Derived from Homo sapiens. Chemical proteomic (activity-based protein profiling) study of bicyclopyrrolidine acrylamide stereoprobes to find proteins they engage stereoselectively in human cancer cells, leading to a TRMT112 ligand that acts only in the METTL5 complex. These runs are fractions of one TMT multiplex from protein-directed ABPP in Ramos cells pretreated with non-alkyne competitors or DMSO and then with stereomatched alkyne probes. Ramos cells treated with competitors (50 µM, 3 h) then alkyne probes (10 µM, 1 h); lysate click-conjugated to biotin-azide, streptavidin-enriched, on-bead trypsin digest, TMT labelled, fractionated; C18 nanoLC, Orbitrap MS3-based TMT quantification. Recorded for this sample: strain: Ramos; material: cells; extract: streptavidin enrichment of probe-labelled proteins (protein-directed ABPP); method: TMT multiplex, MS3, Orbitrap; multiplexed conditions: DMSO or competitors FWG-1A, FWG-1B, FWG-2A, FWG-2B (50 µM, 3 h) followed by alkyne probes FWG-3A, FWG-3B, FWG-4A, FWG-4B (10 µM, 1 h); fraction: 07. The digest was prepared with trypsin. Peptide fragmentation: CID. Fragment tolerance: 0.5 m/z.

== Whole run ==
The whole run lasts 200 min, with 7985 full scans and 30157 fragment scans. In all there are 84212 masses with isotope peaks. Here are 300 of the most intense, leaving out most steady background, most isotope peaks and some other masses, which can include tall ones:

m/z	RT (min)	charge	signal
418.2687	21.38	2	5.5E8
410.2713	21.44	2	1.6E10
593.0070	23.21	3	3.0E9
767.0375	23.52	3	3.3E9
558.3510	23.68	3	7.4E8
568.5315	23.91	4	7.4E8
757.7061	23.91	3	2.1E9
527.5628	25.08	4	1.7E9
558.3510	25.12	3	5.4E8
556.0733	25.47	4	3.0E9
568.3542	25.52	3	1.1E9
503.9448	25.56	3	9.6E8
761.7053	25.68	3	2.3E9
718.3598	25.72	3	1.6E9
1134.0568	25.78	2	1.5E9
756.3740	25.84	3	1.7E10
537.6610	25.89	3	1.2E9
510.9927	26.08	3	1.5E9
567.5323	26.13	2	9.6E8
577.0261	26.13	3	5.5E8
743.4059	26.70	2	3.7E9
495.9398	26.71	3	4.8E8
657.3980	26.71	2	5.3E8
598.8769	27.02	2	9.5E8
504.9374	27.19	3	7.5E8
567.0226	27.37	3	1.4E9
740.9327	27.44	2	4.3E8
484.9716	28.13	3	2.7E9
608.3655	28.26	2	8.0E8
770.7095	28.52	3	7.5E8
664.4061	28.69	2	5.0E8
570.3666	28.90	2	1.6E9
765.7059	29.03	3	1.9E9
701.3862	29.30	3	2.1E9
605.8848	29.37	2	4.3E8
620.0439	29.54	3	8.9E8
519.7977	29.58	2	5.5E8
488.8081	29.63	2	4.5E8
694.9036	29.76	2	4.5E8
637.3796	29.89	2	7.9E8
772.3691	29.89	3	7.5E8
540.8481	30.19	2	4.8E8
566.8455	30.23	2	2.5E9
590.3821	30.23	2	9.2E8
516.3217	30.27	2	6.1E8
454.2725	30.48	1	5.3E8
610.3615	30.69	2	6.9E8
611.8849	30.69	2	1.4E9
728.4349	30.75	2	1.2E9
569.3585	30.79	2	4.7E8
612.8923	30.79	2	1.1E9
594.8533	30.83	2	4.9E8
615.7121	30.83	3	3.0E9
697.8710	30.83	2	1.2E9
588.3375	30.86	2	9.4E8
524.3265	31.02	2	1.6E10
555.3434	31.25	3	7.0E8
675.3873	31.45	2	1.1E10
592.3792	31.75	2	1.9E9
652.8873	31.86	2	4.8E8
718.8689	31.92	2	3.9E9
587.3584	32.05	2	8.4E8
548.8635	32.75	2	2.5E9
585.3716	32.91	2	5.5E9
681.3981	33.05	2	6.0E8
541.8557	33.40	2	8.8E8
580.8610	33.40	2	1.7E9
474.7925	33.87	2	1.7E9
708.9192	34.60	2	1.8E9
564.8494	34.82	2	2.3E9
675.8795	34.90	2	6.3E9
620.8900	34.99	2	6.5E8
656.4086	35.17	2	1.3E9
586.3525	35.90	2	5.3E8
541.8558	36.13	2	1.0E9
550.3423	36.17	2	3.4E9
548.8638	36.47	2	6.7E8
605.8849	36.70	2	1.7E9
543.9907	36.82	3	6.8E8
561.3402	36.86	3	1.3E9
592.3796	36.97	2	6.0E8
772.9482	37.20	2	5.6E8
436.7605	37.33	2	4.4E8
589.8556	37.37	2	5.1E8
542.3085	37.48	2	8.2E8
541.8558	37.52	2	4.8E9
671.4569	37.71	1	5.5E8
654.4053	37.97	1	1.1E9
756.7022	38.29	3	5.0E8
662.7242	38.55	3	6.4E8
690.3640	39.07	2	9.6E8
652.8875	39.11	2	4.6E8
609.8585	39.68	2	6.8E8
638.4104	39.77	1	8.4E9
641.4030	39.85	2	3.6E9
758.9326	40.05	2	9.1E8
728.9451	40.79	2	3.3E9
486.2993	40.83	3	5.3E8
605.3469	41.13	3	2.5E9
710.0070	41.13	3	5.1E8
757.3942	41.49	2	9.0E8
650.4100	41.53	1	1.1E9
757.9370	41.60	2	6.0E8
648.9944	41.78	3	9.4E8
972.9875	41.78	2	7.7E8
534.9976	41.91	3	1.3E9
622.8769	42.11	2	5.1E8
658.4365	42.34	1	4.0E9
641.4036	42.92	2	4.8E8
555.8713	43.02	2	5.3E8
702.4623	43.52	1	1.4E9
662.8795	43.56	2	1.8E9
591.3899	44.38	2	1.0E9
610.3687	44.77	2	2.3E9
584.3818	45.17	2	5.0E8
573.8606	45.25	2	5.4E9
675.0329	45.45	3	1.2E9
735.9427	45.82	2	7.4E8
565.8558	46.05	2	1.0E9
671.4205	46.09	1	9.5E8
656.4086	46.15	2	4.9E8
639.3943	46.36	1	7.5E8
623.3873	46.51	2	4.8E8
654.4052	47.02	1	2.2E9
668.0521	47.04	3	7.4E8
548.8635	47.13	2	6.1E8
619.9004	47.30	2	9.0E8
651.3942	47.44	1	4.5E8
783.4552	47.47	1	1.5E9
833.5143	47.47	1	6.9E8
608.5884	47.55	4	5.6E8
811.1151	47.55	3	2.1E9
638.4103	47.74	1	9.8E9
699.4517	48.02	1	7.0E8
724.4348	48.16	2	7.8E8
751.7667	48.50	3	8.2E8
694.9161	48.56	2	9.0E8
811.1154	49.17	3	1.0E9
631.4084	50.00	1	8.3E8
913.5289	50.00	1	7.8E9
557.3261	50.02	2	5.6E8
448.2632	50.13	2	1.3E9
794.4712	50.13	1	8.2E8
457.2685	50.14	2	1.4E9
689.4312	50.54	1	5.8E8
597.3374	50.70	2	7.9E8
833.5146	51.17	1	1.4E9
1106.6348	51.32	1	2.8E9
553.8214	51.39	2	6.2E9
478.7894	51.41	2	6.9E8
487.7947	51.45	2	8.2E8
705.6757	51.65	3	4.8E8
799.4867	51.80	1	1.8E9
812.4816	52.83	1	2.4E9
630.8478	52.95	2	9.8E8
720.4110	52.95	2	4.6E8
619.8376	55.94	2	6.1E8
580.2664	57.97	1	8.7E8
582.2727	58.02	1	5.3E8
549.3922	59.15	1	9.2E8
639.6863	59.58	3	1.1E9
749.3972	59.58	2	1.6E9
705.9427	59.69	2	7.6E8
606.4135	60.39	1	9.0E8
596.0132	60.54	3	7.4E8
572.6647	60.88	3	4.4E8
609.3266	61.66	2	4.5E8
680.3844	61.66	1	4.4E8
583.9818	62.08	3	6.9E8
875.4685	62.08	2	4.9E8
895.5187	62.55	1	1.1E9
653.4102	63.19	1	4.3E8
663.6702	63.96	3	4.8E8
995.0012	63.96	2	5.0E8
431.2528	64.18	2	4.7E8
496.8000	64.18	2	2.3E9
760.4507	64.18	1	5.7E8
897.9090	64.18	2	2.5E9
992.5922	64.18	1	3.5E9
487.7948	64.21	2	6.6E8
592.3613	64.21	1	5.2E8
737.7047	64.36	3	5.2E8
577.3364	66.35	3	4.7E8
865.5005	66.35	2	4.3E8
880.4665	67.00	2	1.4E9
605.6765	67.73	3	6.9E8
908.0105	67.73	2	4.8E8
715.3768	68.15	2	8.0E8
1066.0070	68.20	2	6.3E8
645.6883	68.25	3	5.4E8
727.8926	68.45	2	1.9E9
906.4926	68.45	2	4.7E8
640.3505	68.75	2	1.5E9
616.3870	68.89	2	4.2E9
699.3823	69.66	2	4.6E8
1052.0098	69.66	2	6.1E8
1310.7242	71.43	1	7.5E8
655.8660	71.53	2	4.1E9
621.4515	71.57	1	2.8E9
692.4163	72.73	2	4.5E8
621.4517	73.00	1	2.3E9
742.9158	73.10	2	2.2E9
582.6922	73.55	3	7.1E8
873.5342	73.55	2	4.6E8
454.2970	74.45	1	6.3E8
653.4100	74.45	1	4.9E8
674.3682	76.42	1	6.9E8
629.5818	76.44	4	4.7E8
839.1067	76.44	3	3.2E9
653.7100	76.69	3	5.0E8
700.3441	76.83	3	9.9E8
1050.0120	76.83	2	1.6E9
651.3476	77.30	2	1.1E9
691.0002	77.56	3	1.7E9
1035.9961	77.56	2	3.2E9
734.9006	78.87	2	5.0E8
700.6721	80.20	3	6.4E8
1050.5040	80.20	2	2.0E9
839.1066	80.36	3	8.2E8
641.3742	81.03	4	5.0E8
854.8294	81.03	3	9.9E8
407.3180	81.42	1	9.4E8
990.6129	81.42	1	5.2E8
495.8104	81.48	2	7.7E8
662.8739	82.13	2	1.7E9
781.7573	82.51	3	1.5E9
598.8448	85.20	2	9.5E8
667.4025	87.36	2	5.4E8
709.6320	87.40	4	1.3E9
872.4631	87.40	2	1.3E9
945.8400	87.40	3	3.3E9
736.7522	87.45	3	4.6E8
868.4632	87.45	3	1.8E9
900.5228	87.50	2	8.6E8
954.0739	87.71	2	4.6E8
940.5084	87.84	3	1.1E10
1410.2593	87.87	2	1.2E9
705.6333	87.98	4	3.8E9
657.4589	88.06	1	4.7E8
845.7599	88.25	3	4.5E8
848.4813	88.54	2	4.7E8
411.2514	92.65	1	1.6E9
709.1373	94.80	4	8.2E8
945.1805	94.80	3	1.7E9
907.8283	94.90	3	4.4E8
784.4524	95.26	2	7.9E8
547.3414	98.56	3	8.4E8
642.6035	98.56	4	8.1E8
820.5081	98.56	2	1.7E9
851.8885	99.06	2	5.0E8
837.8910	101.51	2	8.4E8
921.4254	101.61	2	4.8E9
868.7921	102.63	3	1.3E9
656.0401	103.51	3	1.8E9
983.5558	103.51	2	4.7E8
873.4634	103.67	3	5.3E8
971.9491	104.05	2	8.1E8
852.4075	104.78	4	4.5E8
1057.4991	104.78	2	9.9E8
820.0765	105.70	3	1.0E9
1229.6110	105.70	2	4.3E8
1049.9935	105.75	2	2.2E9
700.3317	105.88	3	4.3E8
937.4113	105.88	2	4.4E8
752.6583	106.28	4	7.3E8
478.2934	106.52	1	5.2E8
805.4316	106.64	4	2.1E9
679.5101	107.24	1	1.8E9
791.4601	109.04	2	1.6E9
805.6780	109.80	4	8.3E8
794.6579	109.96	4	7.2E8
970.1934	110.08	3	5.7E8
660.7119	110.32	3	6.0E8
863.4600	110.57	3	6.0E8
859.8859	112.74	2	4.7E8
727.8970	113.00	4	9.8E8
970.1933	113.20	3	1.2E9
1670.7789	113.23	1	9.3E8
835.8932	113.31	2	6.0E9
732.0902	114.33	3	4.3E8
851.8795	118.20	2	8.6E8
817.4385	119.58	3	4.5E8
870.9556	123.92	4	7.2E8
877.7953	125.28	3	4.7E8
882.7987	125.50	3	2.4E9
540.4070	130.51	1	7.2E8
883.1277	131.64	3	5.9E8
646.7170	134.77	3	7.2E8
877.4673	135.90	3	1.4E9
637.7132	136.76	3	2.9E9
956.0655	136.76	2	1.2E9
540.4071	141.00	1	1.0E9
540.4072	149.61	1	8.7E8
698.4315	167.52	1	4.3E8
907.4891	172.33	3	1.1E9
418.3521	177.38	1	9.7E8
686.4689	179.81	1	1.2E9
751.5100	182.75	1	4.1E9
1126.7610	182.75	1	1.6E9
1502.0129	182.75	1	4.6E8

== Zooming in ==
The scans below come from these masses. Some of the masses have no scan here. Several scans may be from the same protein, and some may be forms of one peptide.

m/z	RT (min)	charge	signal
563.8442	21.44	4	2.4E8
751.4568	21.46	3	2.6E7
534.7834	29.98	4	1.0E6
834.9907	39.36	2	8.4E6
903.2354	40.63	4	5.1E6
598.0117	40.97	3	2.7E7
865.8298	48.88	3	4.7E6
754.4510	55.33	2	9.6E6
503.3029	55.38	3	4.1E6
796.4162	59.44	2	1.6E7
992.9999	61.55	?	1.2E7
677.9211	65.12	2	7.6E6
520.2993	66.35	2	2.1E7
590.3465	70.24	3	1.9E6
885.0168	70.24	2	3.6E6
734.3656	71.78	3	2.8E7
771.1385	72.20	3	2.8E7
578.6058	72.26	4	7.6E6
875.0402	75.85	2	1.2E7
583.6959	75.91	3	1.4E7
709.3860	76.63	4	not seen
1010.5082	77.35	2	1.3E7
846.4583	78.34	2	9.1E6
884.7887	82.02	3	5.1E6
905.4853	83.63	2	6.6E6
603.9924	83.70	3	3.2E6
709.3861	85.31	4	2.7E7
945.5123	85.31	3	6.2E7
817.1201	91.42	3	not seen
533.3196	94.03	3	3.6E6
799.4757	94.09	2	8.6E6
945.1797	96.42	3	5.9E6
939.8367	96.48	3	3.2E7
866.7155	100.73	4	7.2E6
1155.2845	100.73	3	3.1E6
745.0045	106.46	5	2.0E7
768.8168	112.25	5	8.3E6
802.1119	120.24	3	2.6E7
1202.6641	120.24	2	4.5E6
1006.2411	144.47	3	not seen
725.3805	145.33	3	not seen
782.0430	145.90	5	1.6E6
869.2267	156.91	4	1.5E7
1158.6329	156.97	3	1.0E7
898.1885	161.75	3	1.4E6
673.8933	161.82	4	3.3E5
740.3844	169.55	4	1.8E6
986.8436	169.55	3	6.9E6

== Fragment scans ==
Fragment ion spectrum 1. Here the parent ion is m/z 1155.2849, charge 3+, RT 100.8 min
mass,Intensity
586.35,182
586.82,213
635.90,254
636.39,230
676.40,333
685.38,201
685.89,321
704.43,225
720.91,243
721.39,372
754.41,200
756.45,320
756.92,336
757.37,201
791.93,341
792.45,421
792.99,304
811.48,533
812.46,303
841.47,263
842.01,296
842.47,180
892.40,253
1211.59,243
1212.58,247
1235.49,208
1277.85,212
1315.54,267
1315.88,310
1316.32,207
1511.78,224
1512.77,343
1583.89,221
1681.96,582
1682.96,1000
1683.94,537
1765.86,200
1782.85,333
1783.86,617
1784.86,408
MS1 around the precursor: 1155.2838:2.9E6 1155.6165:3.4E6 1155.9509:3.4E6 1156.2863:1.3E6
Possible peptides: {"(ac)-AASK(tmtpro)PVEAAVVAAAVPSSGSGVGGGGTAGPGTGGLPR": 0.90}
Ion assignments: b9++ at 586.82 | b10++ at 635.90 | b11++ at 685.89 | b4 at 704.43 | b12++ at 721.39 | y8 at 754.41 | y19++ or b13++ at 756.45 | b14++ at 792.45 | y9 at 811.48 | y9 isotope at 812.46 | b15++ at 841.47 | y22++ at 892.40 | y15 at 1211.59 | b25++ at 1212.58 | b15 at 1681.96 | y22-NH3 at 1765.86 | y22 at 1782.85

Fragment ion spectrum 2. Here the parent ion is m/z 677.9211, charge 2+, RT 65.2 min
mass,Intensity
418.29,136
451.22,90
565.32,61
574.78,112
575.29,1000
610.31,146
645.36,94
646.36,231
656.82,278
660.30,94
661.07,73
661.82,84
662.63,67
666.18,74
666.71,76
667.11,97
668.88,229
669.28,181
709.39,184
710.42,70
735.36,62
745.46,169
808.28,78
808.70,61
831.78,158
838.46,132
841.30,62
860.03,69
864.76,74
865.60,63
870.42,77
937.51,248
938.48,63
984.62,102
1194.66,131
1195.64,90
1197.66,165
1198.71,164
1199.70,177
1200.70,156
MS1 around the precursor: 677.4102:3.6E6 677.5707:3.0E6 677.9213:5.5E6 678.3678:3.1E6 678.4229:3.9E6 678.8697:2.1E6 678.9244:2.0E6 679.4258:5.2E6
Possible peptides: {"(tmtpro)-LVEVPAAPVR": 0.99}
Ion assignments: b1 at 418.29 | y6 at 610.31 | b3 at 646.36 | p-H2O++ at 668.88 | y7 at 709.39 | y7 isotope at 710.42 | b4 at 745.46 | y8 at 838.46 | y9 at 937.51 | y9 isotope at 938.48 | b7 at 984.62

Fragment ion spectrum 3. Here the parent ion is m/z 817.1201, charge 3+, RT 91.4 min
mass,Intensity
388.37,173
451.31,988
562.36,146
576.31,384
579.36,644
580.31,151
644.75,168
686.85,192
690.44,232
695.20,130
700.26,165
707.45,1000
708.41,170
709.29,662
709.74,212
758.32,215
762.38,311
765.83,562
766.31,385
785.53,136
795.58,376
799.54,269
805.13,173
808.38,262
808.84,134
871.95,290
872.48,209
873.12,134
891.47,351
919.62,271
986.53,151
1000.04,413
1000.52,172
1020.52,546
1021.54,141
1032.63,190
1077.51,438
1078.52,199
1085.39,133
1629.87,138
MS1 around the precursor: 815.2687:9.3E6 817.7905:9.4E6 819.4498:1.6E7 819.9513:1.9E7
Possible peptides: {"(tmtpro)-TAVWEEGPGGELVIQQK(tmtpro)": 0.99}
Ion assignments: y1 at 451.31 | y2-NH3 at 562.36 | b3 at 576.31 | y2 at 579.36 | y2 isotope at 580.31 | b10++ at 644.75 | y10++ at 686.85 | y3-NH3 at 690.44 | b11-H2O++ at 700.26 | y3 at 707.45 | y3 isotope at 708.41 | b11++ at 709.29 | b4 at 762.38 | b12++ at 765.83 | b14++ at 871.95 | b5 at 891.47 | y5 at 919.62 | b16++ at 1000.04 | b6 at 1020.52 | b6 isotope at 1021.54 | y6 at 1032.63 | b7 at 1077.51 | b7 isotope at 1078.52 | b13 at 1629.87

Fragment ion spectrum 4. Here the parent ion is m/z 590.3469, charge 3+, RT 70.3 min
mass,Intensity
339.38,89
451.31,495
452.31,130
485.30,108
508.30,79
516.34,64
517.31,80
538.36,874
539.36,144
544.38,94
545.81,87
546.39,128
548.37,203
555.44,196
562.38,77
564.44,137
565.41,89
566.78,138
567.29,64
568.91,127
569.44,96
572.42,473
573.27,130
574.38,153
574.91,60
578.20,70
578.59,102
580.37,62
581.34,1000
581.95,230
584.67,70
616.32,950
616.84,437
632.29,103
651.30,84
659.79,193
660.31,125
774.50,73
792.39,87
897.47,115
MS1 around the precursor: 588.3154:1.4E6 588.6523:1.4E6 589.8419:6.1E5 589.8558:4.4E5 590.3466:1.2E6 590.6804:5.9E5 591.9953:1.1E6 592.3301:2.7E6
Possible peptides: {"(tmtpro)-VSLGLDENVSK(tmtpro)": 0.90}
Ion assignments: y1 at 451.31 | y1 isotope at 452.31 | y2 at 538.36 | y2 isotope at 539.36 | b8++ at 566.78 | p-H2O+++ at 584.67 | b9++ at 616.32 | b10++ at 659.79 | b5 at 774.50

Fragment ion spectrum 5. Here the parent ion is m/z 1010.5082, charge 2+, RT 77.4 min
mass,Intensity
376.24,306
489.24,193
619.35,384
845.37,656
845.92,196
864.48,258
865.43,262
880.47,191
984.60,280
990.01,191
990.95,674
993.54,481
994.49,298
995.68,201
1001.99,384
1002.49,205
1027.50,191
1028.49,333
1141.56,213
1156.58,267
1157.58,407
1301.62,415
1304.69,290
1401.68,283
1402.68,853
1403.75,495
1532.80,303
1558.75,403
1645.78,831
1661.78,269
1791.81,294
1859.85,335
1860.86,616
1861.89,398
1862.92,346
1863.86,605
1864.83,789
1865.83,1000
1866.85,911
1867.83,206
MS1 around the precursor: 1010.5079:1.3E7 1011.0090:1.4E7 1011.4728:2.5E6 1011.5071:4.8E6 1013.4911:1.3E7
Possible peptides: {"(tmtpro)-ASGVTC(cam)LYFVEEGQR": 0.99}
Ion assignments: b1 at 376.24 | y4 at 489.24 | b4 at 619.35 | y7 at 864.48 | b6 at 880.47 | b7 at 993.54 | b7 isotope at 994.49 | p-NH3++ at 1002.49 | y8 at 1027.50 | b8 at 1156.58 | y11 at 1401.68 | b10 at 1402.68 | b10 isotope at 1403.75

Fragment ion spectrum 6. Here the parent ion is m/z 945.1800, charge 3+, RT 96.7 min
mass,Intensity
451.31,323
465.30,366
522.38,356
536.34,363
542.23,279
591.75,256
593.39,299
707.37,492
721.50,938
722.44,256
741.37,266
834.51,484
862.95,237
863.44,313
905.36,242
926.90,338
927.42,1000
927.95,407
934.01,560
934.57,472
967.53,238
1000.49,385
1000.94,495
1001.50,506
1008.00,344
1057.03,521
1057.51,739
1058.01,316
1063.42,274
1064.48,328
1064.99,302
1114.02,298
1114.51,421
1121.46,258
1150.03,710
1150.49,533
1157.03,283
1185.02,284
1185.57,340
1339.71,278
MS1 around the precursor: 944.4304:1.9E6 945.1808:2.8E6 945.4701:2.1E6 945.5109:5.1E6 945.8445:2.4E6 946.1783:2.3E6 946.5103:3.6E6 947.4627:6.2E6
Possible peptides: {"(tmtpro)-LGEHNIEVLEGNEQFINAAK(tmtpro)": 0.90}
Ion assignments: y1 at 451.31 | y2 at 522.38 | y3 at 593.39 | y4 at 707.37 | b4 at 741.37 | y6 at 967.53 | b15++ at 1008.00 | b16++ at 1064.48 | b17++ at 1121.46 | b18++ at 1157.03

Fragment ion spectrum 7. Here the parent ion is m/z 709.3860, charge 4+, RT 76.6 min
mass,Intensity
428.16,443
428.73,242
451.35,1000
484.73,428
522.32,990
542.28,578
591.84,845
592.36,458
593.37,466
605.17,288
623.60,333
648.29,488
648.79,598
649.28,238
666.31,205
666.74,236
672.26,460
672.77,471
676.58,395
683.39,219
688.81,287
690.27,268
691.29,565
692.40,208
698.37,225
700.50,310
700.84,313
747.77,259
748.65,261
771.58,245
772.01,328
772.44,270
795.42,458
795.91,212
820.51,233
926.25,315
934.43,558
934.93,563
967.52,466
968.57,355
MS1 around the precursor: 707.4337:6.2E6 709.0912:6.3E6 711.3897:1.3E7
Possible peptides: {"(tmtpro)-LGEHNIEVLEGNEQFINAAK(tmtpro) isolated at M+1": 0.30, "(tmtpro)-LGEHN(deam)IEVLEGNEQFINAAK(tmtpro)": 0.20}
Ion assignments, taking the likeliest candidate: b5++ at 428.73 | y1 at 451.35 | b6++ or y6++ at 484.73 | y2 at 522.32 | y3 at 593.37 | y10++ at 698.37 | b11++ at 748.65 | y5 at 820.51 | b14++ at 934.43 | y6 at 967.52

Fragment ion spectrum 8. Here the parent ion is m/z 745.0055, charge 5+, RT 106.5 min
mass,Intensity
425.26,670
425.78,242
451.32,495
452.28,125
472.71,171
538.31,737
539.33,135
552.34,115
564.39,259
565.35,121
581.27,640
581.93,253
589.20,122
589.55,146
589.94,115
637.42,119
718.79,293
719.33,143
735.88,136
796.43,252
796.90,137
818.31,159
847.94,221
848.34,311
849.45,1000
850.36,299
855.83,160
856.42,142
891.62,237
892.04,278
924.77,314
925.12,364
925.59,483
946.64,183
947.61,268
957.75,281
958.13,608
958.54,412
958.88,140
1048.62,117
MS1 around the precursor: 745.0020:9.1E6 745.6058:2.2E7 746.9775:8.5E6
Possible peptides: {"(tmtpro)-AEAVESAQAGDK(tmtpro)C(cam)DFTGTLIVVPDVSK(tmtpro) isolated at M+1": 0.90}
Ion assignments: y5++ at 425.26 | y1 at 451.32 | y1 isotope at 452.28 | y2 at 538.31 | y2 isotope at 539.33 | y3 at 637.42 | y5 at 849.45 | y5 isotope at 850.36 | b6 at 891.62

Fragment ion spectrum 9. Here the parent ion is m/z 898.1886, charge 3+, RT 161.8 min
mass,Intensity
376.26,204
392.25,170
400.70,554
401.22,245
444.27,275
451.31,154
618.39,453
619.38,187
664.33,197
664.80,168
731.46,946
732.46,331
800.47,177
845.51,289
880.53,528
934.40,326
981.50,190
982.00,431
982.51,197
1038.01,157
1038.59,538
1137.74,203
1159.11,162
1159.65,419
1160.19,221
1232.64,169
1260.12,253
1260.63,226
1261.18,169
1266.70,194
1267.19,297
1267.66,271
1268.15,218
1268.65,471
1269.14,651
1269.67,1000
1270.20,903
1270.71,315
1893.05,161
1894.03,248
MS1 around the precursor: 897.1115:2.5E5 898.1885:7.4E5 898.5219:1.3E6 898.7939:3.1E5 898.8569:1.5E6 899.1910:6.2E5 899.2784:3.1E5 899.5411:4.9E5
Possible peptides: {"(tmtpro)-ALELPPLVVEGIELDQLDLRR": 0.99}
Ion assignments: b1 at 376.26 | y6++ at 400.70 | y3 at 444.27 | b3 at 618.39 | b3 isotope at 619.38 | y11++ at 664.33 | b4 at 731.46 | b4 isotope at 732.46 | y6 at 800.47 | b14-H2O++ at 880.53 | y17++ at 982.00 | y18++ at 1038.01 | b8 at 1137.74 | y20++ at 1159.65 | b20++ at 1260.12 | b15 at 1893.05

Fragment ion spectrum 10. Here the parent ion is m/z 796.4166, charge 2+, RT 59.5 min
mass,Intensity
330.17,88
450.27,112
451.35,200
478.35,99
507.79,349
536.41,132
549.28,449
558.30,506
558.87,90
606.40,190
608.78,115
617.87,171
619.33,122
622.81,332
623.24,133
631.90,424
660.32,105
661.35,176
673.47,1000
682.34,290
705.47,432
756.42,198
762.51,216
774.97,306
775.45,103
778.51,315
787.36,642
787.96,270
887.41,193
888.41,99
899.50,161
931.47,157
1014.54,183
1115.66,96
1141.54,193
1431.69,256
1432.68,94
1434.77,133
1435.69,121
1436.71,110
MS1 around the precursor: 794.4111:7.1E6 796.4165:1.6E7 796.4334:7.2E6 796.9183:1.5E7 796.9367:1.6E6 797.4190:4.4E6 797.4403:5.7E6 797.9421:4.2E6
Possible peptides: unidentified

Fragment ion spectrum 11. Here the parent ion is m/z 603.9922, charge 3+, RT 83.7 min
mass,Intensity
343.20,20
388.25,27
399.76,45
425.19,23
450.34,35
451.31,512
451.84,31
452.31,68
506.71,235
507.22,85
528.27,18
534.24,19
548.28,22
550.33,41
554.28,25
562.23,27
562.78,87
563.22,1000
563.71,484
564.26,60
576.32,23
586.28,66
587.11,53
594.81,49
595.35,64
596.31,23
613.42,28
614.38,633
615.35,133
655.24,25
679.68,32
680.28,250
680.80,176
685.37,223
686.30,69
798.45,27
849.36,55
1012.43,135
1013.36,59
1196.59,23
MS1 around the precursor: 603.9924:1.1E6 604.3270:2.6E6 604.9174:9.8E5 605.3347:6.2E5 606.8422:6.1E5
Possible peptides: {"(tmtpro)-ENDWYLAYK(tmtpro)": 0.99}
Ion assignments: y3++ at 343.20 | y4++ at 399.76 | b4++ at 425.19 | y1 at 451.31 | b5++ at 506.71 | b2 at 548.28 | b6-H2O++ at 554.28 | b6++ at 563.22 | y2 at 614.38 | y2 isotope at 615.35 | b8++ at 680.80 | y3 at 685.37 | y3 isotope at 686.30 | y4 at 798.45 | b4 at 849.36 | b5 at 1012.43 | b5 isotope at 1013.36 | b7 at 1196.59

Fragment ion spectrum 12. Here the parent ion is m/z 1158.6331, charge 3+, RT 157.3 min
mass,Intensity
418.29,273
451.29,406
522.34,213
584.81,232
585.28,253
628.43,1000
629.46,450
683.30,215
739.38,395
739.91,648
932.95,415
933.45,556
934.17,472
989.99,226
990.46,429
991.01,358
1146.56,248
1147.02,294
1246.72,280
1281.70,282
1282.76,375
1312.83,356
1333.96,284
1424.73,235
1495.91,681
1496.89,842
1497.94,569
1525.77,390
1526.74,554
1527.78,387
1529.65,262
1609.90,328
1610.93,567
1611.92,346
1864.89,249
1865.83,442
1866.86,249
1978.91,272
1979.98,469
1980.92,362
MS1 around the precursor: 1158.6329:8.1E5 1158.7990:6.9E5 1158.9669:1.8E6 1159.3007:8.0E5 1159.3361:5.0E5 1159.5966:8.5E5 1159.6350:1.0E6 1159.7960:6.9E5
Possible peptides: {"(tmtpro)-LPIPESQVITINPELPVEEAAEDYAK(tmtpro)": 0.90}
Ion assignments: b1 at 418.29 | y1 at 451.29 | y2 at 522.34 | b8++ at 584.81 | b3 at 628.43 | b3 isotope at 629.46 | y14++ at 933.45 | y15++ at 990.46 | b9 at 1281.70 | b11 at 1495.91 | y11 at 1525.77 | b12 at 1609.90 | y14 at 1864.89 | y15 at 1978.91

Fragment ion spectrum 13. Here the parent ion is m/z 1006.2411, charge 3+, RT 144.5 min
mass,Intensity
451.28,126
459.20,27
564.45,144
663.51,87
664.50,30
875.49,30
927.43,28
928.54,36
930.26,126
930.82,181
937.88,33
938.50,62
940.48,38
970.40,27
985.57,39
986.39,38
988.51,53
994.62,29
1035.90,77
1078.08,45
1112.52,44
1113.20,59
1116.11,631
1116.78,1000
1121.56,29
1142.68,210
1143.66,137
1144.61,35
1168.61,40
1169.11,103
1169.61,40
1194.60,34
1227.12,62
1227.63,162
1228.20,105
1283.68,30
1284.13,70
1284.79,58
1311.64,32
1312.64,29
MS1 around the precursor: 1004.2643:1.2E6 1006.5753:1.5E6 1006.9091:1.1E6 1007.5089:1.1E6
Possible peptides: {"(tmtpro)-LLQQQNLPQTGEQELESLVLK(tmtpro)": 0.90}
Ion assignments: y1 at 451.28 | y2 at 564.45 | y3 at 663.51 | y3 isotope at 664.50 | y15++ at 994.62 | y17++ at 1116.11 | b7 at 1142.68 | b7 isotope at 1143.66 | b18-H2O++ at 1168.61 | b19++ at 1227.63 | b20++ at 1283.68

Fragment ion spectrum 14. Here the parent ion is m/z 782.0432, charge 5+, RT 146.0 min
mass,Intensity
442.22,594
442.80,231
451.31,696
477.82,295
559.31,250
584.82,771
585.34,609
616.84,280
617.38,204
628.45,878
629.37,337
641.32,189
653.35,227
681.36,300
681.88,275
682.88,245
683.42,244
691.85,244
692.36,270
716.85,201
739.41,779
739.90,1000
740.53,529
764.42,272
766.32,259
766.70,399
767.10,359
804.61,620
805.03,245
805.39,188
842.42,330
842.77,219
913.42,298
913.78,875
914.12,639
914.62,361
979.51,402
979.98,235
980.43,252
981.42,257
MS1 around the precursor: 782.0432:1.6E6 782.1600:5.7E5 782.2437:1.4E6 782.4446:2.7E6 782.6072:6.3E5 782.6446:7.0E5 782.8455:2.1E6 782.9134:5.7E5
Possible peptides: {"(tmtpro)-LPIPESQVITINPELPVEEAAEDYAK(tmtpro)K(tmtpro)": 0.99}
Ion assignments: y1 at 451.31 | y3++ at 477.82 | y5++ at 616.84 | b3 at 628.45 | b3 isotope at 629.37 | y6++ at 681.36 | y15+++ at 766.70 | y16+++ at 804.61 | y17+++ at 842.42 | y19+++ at 913.78

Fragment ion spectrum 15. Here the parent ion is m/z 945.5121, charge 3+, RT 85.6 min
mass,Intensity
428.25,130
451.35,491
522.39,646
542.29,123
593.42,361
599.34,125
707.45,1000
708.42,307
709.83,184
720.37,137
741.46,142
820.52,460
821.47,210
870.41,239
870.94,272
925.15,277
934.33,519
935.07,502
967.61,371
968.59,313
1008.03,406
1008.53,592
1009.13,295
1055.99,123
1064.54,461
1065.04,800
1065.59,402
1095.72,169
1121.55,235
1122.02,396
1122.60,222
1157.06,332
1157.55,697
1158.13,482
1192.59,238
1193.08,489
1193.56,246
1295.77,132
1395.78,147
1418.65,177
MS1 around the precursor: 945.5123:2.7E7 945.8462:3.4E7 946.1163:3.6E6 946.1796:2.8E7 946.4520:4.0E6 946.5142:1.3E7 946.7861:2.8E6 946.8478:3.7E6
Relative to scan 6, the neutral mass is about 1.00 Da heavier. Recurring here: scan 6's b4, b15++, y1, y2, y3, y4 and y6.
Possible peptides: {"(tmtpro)-LGEHN(deam)IEVLEGNEQFINAAK(tmtpro)": 0.85}
Ion assignments: y1 at 451.35 | y2 at 522.39 | y3 at 593.42 | b8++ at 599.34 | y4 at 707.45 | y4 isotope at 708.42 | b10++ at 720.37 | b4 at 741.46 | y5 at 820.52 | y5 isotope at 821.47 | b13++ at 870.94 | b14++ at 934.33 | y6 at 967.61 | b15++ at 1008.03 | b16-H2O++ or b16-NH3++ at 1055.99 | b16++ at 1065.04 | y7 at 1095.72 | b17++ at 1122.02 | b18++ at 1157.55 | b19++ at 1193.08 | y10 at 1395.78

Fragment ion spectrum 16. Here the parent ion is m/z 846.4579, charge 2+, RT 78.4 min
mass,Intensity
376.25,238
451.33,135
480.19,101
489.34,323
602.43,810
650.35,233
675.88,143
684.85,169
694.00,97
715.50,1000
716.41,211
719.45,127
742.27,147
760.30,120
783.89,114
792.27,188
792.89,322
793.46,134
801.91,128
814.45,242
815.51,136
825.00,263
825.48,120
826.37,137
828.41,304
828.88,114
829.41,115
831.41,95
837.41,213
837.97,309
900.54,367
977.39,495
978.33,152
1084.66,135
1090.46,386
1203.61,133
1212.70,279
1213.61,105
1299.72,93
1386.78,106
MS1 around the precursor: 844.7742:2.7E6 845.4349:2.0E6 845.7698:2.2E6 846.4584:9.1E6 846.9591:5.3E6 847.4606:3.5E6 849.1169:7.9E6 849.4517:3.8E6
Possible peptides: {"(tmtpro)-ALLLQGPSQSSSEA": 0.99}
Ion assignments: b1 at 376.25 | y5 at 480.19 | b2 at 489.34 | b3 at 602.43 | b4 at 715.50 | b4 isotope at 716.41 | y8 at 792.27 | b5-H2O at 825.48 | y9-H2O at 831.41 | p-H2O++ at 837.41 | b6 at 900.54 | y10 at 977.39 | y10 isotope at 978.33 | b8 at 1084.66 | y11 at 1090.46 | y12 at 1203.61 | b9 at 1212.70 | b9 isotope at 1213.61 | b10 at 1299.72 | b11 at 1386.78

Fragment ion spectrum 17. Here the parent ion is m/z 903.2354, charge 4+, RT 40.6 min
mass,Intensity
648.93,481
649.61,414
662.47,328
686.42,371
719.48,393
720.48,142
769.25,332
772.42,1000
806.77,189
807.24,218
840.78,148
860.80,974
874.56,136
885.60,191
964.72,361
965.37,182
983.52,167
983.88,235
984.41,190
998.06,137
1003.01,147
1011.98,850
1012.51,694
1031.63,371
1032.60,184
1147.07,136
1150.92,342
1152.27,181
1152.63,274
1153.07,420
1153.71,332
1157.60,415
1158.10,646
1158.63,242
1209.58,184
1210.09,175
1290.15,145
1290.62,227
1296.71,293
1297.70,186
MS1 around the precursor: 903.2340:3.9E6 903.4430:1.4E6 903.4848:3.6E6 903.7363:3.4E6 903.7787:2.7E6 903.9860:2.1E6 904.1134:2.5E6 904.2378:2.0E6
Possible peptides: {"(tmtpro)-LQEAQMQQGPEAHK(tmtpro)EPPAPSQGPGGK(tmtpro)": 0.90}
Ion assignments: y11++ at 648.93 | y4 at 662.47 | y5 at 719.48 | y5 isotope at 720.48 | b15+++ at 772.42 | b18+++ at 860.80 | b5 at 874.56 | b21+++ at 964.72 | b22+++ at 983.88 | y14++ at 998.06 | y8 at 1031.63 | y8 isotope at 1032.60 | y17++ at 1147.07 | b15++ at 1158.10 | b18++ at 1290.15 | y11 at 1296.71 | y11 isotope at 1297.70

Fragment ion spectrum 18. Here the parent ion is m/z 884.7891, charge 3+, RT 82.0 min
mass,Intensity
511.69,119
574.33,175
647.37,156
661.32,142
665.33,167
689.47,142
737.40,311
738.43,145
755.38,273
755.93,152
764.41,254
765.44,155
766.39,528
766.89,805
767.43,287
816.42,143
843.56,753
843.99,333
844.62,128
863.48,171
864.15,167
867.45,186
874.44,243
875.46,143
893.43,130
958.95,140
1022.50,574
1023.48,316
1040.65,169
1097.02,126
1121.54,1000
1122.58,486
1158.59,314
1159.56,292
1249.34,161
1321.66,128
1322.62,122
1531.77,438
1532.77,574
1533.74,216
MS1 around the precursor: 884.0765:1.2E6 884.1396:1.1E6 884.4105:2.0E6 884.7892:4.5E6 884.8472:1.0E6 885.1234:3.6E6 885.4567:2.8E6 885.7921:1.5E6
Possible peptides: {"(tmtpro)-SGESVEEVPLYGNLHYLQTGR": 0.99}
Ion assignments: b7++ or y13+++ at 511.69 | y5 at 574.33 | b4-H2O at 647.37 | y11++ at 661.32 | b4 at 665.33 | y6 at 737.40 | y6 isotope at 738.43 | b5 at 764.41 | b5 isotope at 765.44 | y13++ at 766.89 | y14++ at 816.42 | y7 at 874.44 | b6 at 893.43 | b15++ at 958.95 | b7 at 1022.50 | b7 isotope at 1023.48 | b17++ at 1097.02 | b8 at 1121.54 | b8 isotope at 1122.58 | y10 at 1158.59 | y11 at 1321.66 | y11 isotope at 1322.62 | y13 at 1531.77

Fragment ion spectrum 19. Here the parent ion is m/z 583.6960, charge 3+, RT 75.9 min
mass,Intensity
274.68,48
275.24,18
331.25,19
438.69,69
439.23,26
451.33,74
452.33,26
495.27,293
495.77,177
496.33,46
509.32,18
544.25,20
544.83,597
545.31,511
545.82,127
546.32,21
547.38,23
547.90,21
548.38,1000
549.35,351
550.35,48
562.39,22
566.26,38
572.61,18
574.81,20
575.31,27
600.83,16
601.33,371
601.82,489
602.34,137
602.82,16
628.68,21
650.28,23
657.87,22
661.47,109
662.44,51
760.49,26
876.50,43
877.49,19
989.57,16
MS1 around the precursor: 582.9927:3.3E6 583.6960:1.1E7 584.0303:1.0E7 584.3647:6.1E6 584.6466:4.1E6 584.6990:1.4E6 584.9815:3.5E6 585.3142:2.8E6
Possible peptides: {"(tmtpro)-QDVINTLLPK(tmtpro)": 0.99}
Ion assignments: y1 at 451.33 | y1 isotope at 452.33 | y6++ at 495.27 | b7++ at 544.83 | y2 at 548.38 | y2 isotope at 549.35 | b8++ or y8++ at 601.33 | y3 at 661.47 | y3 isotope at 662.44 | b4 at 760.49 | y6 at 989.57

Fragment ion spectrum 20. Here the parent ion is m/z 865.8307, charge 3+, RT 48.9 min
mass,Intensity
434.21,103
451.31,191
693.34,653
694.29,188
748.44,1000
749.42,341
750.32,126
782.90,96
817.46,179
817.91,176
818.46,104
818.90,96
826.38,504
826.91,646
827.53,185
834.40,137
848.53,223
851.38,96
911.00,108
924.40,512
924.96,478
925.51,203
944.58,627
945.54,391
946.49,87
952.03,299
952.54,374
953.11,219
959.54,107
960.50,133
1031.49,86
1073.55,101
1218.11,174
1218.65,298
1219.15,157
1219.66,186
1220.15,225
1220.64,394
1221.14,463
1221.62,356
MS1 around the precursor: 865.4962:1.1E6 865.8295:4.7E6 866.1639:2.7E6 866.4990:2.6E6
Possible peptides: {"(tmtpro)-EGSDGPLATSK(tmtpro)PVPAEK(tmtpro)": 0.99}
Ion assignments: b1 at 434.21 | y1 at 451.31 | b4 at 693.34 | b4 isotope at 694.29 | y4 at 748.44 | y4 isotope at 749.42 | y9++ at 782.90 | b11-H2O++ at 817.46 | b11++ at 826.91 | b13++ at 924.40 | y6 at 944.58 | y6 isotope at 945.54 | y13++ at 952.54 | b7 at 960.50 | b8 at 1031.49 | b16++ at 1073.55

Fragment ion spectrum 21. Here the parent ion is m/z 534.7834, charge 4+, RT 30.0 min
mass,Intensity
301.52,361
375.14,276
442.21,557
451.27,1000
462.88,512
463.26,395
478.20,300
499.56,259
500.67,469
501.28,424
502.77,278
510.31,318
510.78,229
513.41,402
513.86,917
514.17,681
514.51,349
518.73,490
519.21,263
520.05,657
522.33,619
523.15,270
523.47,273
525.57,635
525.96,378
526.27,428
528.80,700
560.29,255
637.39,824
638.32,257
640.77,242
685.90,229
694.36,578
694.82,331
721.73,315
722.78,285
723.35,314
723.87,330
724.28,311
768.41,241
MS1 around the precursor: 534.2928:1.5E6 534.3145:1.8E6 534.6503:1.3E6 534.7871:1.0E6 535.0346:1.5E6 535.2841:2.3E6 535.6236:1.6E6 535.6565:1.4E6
Possible peptides: {"(tmtpro)-HC(cam)FGTEVHNLDAK(tmtpro)": 0.99}
Ion assignments: b3++ at 375.14 | b1 at 442.21 | y1 at 451.27 | y6++ at 501.28 | b6++ at 518.73 | y2 at 522.33 | y2 isotope at 523.15 | y3 at 637.39 | y3 isotope at 638.32 | y10++ at 694.82 | y11++ at 768.41

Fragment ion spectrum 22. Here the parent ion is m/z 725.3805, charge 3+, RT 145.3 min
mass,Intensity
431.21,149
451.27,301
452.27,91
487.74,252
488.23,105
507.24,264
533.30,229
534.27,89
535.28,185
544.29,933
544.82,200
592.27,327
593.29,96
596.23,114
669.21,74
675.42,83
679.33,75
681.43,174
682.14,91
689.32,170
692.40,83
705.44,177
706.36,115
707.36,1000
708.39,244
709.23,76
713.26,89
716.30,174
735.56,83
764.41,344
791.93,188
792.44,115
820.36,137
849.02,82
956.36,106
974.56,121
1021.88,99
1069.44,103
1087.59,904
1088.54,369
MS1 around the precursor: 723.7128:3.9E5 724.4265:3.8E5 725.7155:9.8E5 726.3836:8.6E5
Possible peptides: {"(tmtpro)-M(ox)GSPAPLLPGDLLGGGSDSI": 0.90}
Ion assignments: y6 at 535.28 | b8++ or y12++ at 544.29 | y7 at 592.27 | y7 isotope at 593.29 | b3 at 596.23 | b4-H2O at 675.42 | b11++ at 679.33 | y8 at 705.44 | b12++ at 735.56 | b5 at 764.41 | b13++ at 791.93 | b14++ at 820.36 | b15++ at 849.02 | b7 at 974.56 | y12 or b8 at 1087.59

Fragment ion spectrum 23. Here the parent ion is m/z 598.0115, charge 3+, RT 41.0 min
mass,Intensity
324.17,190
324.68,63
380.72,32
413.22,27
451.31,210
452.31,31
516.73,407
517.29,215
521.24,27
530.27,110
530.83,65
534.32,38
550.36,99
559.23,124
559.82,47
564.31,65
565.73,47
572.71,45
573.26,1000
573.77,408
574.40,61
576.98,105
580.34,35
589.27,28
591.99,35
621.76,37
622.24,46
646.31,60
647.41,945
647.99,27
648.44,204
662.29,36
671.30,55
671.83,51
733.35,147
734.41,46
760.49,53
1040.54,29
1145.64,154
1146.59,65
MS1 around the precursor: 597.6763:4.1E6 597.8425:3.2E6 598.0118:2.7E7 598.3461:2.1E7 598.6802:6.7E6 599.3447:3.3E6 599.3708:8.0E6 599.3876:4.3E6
Possible peptides: {"(tmtpro)-HGYAPSDLPVK(tmtpro)": 0.99}
Ion assignments: y3++ at 324.17 | y4++ at 380.72 | y1 at 451.31 | y1 isotope at 452.31 | b7++ at 516.73 | y7++ at 530.27 | y2 at 550.36 | b8-H2O++ at 564.31 | y8++ at 565.73 | b8++ at 573.26 | p-H2O+++ at 591.99 | b9++ at 621.76 | y3 at 647.41 | b3 at 662.29 | b10++ at 671.30 | b4 at 733.35 | b4 isotope at 734.41 | y4 at 760.49 | b8 at 1145.64 | b8 isotope at 1146.59

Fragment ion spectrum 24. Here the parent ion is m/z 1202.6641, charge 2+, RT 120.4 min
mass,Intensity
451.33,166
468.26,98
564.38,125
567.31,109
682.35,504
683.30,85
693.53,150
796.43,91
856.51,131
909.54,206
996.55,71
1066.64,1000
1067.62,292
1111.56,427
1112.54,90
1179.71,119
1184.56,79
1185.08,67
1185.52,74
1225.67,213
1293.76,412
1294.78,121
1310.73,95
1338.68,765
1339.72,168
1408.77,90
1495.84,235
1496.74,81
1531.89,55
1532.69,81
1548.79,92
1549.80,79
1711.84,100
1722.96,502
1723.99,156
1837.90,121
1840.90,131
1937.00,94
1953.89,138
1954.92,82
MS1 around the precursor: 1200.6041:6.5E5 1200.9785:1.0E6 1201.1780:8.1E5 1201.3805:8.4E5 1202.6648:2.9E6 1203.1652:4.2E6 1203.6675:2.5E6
Possible peptides: {"(tmtpro)-YVDGGISDNLPLYELK(tmtpro)": 0.99}
Ion assignments: y1 at 451.33 | b1 at 468.26 | y2 at 564.38 | b2 at 567.31 | b3 at 682.35 | b3 isotope at 683.30 | y3 at 693.53 | b5 at 796.43 | y4 at 856.51 | b6 at 909.54 | b7 at 996.55 | y6 at 1066.64 | y6 isotope at 1067.62 | b8 at 1111.56 | b8 isotope at 1112.54 | y7 at 1179.71 | b9 at 1225.67 | y8 at 1293.76 | y8 isotope at 1294.78 | a10 at 1310.73 | b10 at 1338.68 | b10 isotope at 1339.72 | y9 at 1408.77 | y10 at 1495.84 | y10 isotope at 1496.74 | b12-NH3 at 1531.89 | b12 at 1548.79 | b12 isotope at 1549.80 | b13 at 1711.84 | y13 at 1722.96 | y13 isotope at 1723.99 | y14 at 1837.90 | b14 at 1840.90 | y15 at 1937.00 | b15 at 1953.89 | b15 isotope at 1954.92

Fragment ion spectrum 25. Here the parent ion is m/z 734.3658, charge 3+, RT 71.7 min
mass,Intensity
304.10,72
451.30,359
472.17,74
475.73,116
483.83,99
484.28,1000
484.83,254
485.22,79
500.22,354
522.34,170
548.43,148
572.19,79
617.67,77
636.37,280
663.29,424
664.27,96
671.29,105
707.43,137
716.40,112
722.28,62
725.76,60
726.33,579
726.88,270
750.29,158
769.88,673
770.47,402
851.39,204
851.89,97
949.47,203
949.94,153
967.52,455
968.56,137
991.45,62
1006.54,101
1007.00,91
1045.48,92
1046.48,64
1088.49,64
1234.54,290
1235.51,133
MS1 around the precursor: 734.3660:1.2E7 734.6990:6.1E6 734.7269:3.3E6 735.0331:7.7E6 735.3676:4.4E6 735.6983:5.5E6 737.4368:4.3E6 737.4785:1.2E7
Possible peptides: {"(ac)-M(ox)NPVYSPGSSGVPYANAK(tmtpro)": 0.99}
Ion assignments: b2 at 304.10 | y1 at 451.30 | a4 at 472.17 | y6++ at 484.28 | b4 at 500.22 | y2 at 522.34 | b12++ at 617.67 | y3 at 636.37 | b5 at 663.29 | b5 isotope at 664.27 | y4 at 707.43 | a6 at 722.28 | y12++ at 726.33 | b6 at 750.29 | y13++ at 769.88 | y14++ at 851.39 | y16++ at 949.47 | y6 at 967.52 | y6 isotope at 968.56 | b9 at 991.45 | y17++ at 1006.54 | b12 at 1234.54 | b12 isotope at 1235.51

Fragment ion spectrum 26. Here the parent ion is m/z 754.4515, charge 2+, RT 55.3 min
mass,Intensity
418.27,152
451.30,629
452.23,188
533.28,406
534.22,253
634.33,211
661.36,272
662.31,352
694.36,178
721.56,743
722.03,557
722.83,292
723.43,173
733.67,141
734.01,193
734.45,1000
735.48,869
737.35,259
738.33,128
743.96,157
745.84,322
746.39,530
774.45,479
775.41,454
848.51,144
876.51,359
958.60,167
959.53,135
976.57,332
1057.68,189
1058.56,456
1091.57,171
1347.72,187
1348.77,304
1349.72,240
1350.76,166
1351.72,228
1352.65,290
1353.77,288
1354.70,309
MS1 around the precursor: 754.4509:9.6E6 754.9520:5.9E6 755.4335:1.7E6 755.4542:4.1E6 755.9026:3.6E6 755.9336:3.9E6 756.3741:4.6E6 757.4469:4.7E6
Possible peptides: {"(tmtpro)-LDEANLPK(tmtpro)": 0.98}
Ion assignments: b1 at 418.27 | y1 at 451.30 | y1 isotope at 452.23 | b2 at 533.28 | a3 at 634.33 | y3 at 661.36 | b3 at 662.31 | p-H2O++ at 745.84 | p-NH3++ at 746.39 | y4 at 775.41 | y6-NH3 at 958.60 | b7 at 1057.68

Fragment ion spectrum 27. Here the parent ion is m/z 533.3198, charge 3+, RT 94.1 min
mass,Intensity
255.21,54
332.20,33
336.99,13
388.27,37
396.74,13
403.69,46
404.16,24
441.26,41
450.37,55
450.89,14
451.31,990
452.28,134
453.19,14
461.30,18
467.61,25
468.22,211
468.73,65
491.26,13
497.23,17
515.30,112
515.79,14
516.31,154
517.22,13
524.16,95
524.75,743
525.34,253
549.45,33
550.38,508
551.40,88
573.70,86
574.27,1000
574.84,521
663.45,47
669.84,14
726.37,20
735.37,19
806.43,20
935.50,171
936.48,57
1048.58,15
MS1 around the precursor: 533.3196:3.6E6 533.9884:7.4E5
Possible peptides: {"(tmtpro)-LMDAAELVK(tmtpro)": 0.99}
Ion assignments: y3++ at 332.20 | b5++ at 403.69 | y1 at 451.31 | y1 isotope at 452.28 | b6++ at 468.73 | b7++ at 524.75 | y7++ at 525.34 | b2 at 549.45 | y2 at 550.38 | y2 isotope at 551.40 | b8++ at 574.27 | y3 at 663.45 | b4 at 735.37 | b5 at 806.43 | b6 at 935.50 | b6 isotope at 936.48 | b7 at 1048.58

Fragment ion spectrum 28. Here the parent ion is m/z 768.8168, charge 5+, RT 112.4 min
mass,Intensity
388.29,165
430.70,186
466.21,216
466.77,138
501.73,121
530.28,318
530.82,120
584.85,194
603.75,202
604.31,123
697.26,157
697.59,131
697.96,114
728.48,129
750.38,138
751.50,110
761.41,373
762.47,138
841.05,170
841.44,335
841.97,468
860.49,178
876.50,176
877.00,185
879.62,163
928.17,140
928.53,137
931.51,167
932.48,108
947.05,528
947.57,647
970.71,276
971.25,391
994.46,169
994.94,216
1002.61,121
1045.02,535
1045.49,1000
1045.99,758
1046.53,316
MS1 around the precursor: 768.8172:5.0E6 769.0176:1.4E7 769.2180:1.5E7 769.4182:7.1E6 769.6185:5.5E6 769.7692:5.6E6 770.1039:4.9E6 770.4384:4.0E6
Possible peptides: {"(tmtpro)-EVLDVAAGM(ox)IK(tmtpro)PGVTTEEIDHAVHLAC(cam)IAR": 0.90}
Ion assignments: y19+++ at 697.26 | b4 at 761.41 | b4 isotope at 762.47 | y20+++ at 841.44 | b5 at 860.49 | b11++ at 876.50 | b6 at 931.51 | b6 isotope at 932.48 | y23+++ at 947.05 | y24+++ at 970.71 | b7 at 1002.61 | y19++ at 1045.49

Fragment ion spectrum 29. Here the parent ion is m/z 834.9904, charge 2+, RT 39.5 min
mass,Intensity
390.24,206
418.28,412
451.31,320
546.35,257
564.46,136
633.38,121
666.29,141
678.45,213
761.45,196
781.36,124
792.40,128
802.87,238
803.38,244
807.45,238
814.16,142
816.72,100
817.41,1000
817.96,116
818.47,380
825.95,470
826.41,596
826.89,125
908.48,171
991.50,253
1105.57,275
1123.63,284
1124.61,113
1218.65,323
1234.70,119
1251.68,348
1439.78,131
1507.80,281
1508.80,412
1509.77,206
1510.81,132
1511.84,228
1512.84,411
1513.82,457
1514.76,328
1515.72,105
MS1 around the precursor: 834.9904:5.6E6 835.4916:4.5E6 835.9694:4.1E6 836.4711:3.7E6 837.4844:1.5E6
Possible peptides: {"(tmtpro)-LQSQTENLK(tmtpro)": 0.99}
Ion assignments: a1 at 390.24 | b1 at 418.28 | y1 at 451.31 | b2 at 546.35 | y2 at 564.46 | b3 at 633.38 | y3 at 678.45 | b4 at 761.45 | y4 at 807.45 | p-H2O++ at 826.41 | y5 at 908.48 | b6 at 991.50 | b7 at 1105.57 | y7 at 1123.63 | y7 isotope at 1124.61 | b8 at 1218.65 | y8-NH3 at 1234.70 | y8 at 1251.68

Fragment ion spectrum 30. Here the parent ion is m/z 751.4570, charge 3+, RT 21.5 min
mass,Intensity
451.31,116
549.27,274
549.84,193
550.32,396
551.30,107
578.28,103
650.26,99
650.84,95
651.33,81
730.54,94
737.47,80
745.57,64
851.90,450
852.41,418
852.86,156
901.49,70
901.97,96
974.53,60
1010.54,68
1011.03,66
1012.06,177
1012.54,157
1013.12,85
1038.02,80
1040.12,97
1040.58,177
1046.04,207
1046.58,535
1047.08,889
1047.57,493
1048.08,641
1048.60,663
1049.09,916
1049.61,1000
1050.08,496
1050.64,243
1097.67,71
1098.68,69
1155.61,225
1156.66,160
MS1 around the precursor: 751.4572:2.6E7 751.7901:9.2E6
Possible peptides: {"(tmtpro)-K(tmtpro)SESDK(tmtpro)DVK(tmtpro)": 0.99}
Ion assignments: y1 at 451.31 | y4++ at 549.27 | y2 at 550.32 | y2 isotope at 551.30 | b5++ at 578.28 | y6++ at 650.26 | b1 at 737.47 | p-H2O+++ at 745.57 | b7++ at 851.90 | b8++ at 901.97 | b4 at 1040.58 | y4 at 1097.67 | b5 at 1155.61 | b5 isotope at 1156.66

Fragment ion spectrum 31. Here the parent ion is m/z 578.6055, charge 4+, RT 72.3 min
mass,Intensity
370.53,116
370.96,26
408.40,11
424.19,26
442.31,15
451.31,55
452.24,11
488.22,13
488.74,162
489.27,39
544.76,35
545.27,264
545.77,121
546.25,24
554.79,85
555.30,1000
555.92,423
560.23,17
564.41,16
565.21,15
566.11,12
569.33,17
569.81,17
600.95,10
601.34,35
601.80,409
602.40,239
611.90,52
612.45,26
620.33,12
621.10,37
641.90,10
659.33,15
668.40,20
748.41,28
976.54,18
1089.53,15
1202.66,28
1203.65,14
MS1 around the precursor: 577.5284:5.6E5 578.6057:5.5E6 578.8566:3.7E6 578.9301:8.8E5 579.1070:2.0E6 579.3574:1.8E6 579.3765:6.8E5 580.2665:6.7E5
Possible peptides: {"(tmtpro)-DTVQVELIPEK(tmtpro)K(tmtpro)": 0.99}
Ion assignments: y1 at 451.31 | y1 isotope at 452.24 | b6++ at 488.74 | b7++ at 545.27 | y4++ at 555.30 | b8++ at 601.80 | y5++ at 611.90 | b4 at 748.41 | b6 at 976.54 | b8 at 1202.66 | b8 isotope at 1203.65

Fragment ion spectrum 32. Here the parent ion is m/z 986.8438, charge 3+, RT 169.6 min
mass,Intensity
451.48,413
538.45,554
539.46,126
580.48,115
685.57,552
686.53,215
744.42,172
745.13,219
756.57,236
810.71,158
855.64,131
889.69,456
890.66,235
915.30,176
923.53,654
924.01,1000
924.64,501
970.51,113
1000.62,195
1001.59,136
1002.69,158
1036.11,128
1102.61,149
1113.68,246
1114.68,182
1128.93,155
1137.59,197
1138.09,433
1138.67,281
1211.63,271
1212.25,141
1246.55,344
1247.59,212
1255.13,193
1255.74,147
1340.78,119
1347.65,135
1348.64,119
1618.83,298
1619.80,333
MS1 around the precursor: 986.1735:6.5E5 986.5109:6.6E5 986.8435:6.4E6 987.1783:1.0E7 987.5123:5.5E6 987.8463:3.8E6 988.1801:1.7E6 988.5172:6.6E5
Possible peptides: {"(tmtpro)-SYYEANDVTSAINIIDEAFSK(tmtpro)": 0.90}
Ion assignments: y1 at 451.48 | y2 at 538.45 | y2 isotope at 539.46 | y3 at 685.57 | y3 isotope at 686.53 | b11-H2O++ at 744.42 | y4 at 756.57 | b14++ at 923.53 | y6 at 1000.62 | y6 isotope at 1001.59 | y7 at 1113.68 | y7 isotope at 1114.68 | b18-H2O++ at 1128.93 | b18++ at 1137.59 | b8 at 1246.55 | b8 isotope at 1247.59 | y9 at 1340.78 | b9 at 1347.65 | b9 isotope at 1348.64 | b12 at 1618.83 | b12 isotope at 1619.80

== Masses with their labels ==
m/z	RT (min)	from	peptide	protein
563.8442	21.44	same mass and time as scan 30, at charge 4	(tmtpro)-K(tmtpro)SESDK(tmtpro)DVK(tmtpro)	SRSF11
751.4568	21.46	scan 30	(tmtpro)-K(tmtpro)SESDK(tmtpro)DVK(tmtpro)	SRSF11
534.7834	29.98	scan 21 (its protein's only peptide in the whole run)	(tmtpro)-HC(cam)FGTEVHNLDAK(tmtpro)	BRIP1 (rests on one peptide)
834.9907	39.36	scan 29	(tmtpro)-LQSQTENLK(tmtpro)	KRT78 (or a close relative), a contaminant
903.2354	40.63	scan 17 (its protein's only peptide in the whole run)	(tmtpro)-LQEAQMQQGPEAHK(tmtpro)EPPAPSQGPGGK(tmtpro)	GLE1 (rests on one peptide)
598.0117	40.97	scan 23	(tmtpro)-HGYAPSDLPVK(tmtpro)	GTF3C5
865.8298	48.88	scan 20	(tmtpro)-EGSDGPLATSK(tmtpro)PVPAEK(tmtpro)	SRPRA
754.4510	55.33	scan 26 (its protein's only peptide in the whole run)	(tmtpro)-LDEANLPK(tmtpro)	TNFAIP3 (rests on one peptide)
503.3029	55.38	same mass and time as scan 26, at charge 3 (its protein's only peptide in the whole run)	(tmtpro)-LDEANLPK(tmtpro)	TNFAIP3 (rests on one peptide)
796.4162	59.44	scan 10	unknown	-
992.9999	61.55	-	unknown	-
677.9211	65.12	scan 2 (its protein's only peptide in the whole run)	(tmtpro)-LVEVPAAPVR	RIOX1 (rests on one peptide)
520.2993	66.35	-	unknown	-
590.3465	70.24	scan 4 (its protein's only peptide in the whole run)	(tmtpro)-VSLGLDENVSK(tmtpro)	HMGCR (rests on one peptide)
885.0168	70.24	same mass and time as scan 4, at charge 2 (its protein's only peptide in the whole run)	(tmtpro)-VSLGLDENVSK(tmtpro)	HMGCR (rests on one peptide)
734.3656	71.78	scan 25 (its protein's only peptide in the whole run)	(ac)-M(ox)NPVYSPGSSGVPYANAK(tmtpro)	FAM168B (rests on one peptide)
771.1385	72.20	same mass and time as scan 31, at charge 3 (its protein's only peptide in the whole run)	(tmtpro)-DTVQVELIPEK(tmtpro)K(tmtpro)	SNX8 (rests on one peptide)
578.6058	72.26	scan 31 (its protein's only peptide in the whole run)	(tmtpro)-DTVQVELIPEK(tmtpro)K(tmtpro)	SNX8 (rests on one peptide)
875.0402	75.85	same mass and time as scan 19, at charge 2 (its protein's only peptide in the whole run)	(tmtpro)-QDVINTLLPK(tmtpro)	BTAF1 (rests on one peptide)
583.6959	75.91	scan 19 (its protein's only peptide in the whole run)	(tmtpro)-QDVINTLLPK(tmtpro)	BTAF1 (rests on one peptide)
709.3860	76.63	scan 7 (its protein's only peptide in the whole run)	(tmtpro)-LGEHNIEVLEGNEQFINAAK(tmtpro) isolated at M+1 (only a guess)	PRSS1 (or a close relative), if the peptide is right (rests on one peptide)
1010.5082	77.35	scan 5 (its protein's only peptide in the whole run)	(tmtpro)-ASGVTC(cam)LYFVEEGQR	TRMT2A (rests on one peptide)
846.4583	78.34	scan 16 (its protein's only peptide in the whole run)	(tmtpro)-ALLLQGPSQSSSEA	RGS19 (rests on one peptide)
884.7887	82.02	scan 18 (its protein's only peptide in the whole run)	(tmtpro)-SGESVEEVPLYGNLHYLQTGR	SIT1 (rests on one peptide)
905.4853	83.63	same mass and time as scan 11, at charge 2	(tmtpro)-ENDWYLAYK(tmtpro)	MSH2
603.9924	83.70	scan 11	(tmtpro)-ENDWYLAYK(tmtpro)	MSH2
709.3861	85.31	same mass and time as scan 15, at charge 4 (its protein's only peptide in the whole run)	(tmtpro)-LGEHN(deam)IEVLEGNEQFINAAK(tmtpro)	PRSS1 (or a close relative) (rests on one peptide)
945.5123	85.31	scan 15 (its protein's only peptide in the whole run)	(tmtpro)-LGEHN(deam)IEVLEGNEQFINAAK(tmtpro)	PRSS1 (or a close relative) (rests on one peptide)
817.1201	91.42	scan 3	(tmtpro)-TAVWEEGPGGELVIQQK(tmtpro)	ERAL1
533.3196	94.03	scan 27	(tmtpro)-LMDAAELVK(tmtpro)	CWF19L1
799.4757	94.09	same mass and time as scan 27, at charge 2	(tmtpro)-LMDAAELVK(tmtpro)	CWF19L1
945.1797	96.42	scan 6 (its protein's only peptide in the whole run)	(tmtpro)-LGEHNIEVLEGNEQFINAAK(tmtpro)	PRSS1 (or a close relative) (rests on one peptide)
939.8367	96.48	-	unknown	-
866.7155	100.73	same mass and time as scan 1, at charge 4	(ac)-AASK(tmtpro)PVEAAVVAAAVPSSGSGVGGGGTAGPGTGGLPR	TOMM70
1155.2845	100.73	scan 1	(ac)-AASK(tmtpro)PVEAAVVAAAVPSSGSGVGGGGTAGPGTGGLPR	TOMM70
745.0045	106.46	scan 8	(tmtpro)-AEAVESAQAGDK(tmtpro)C(cam)DFTGTLIVVPDVSK(tmtpro) isolated at M+1	MCM6
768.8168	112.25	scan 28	(tmtpro)-EVLDVAAGM(ox)IK(tmtpro)PGVTTEEIDHAVHLAC(cam)IAR	METAP1
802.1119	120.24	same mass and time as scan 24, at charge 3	(tmtpro)-YVDGGISDNLPLYELK(tmtpro)	PNPLA2
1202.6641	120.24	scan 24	(tmtpro)-YVDGGISDNLPLYELK(tmtpro)	PNPLA2
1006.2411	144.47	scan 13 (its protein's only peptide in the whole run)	(tmtpro)-LLQQQNLPQTGEQELESLVLK(tmtpro)	INPPL1 (rests on one peptide)
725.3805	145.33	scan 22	(tmtpro)-M(ox)GSPAPLLPGDLLGGGSDSI	TNRC6B
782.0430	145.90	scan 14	(tmtpro)-LPIPESQVITINPELPVEEAAEDYAK(tmtpro)K(tmtpro)	PGLS
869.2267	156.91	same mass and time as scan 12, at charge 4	(tmtpro)-LPIPESQVITINPELPVEEAAEDYAK(tmtpro)	PGLS
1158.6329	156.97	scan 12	(tmtpro)-LPIPESQVITINPELPVEEAAEDYAK(tmtpro)	PGLS
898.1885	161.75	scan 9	(tmtpro)-ALELPPLVVEGIELDQLDLRR	GTF3C3
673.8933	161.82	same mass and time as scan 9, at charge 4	(tmtpro)-ALELPPLVVEGIELDQLDLRR	GTF3C3
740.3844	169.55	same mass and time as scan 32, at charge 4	(tmtpro)-SYYEANDVTSAINIIDEAFSK(tmtpro)	GTF3C3
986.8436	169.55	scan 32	(tmtpro)-SYYEANDVTSAINIIDEAFSK(tmtpro)	GTF3C3

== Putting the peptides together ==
- Scans 9 and 32: 2 peptides of General transcription factor 3C polypeptide 3 (GTF3C3, Q9Y5Q9). These scans cover residues 299-319 and 837-857 of its 886 residues.
- Scans 12 and 14: 2 peptides of 6-phosphogluconolactonase (PGLS, O95336). These scans cover residues 103-129 of its 258 residues.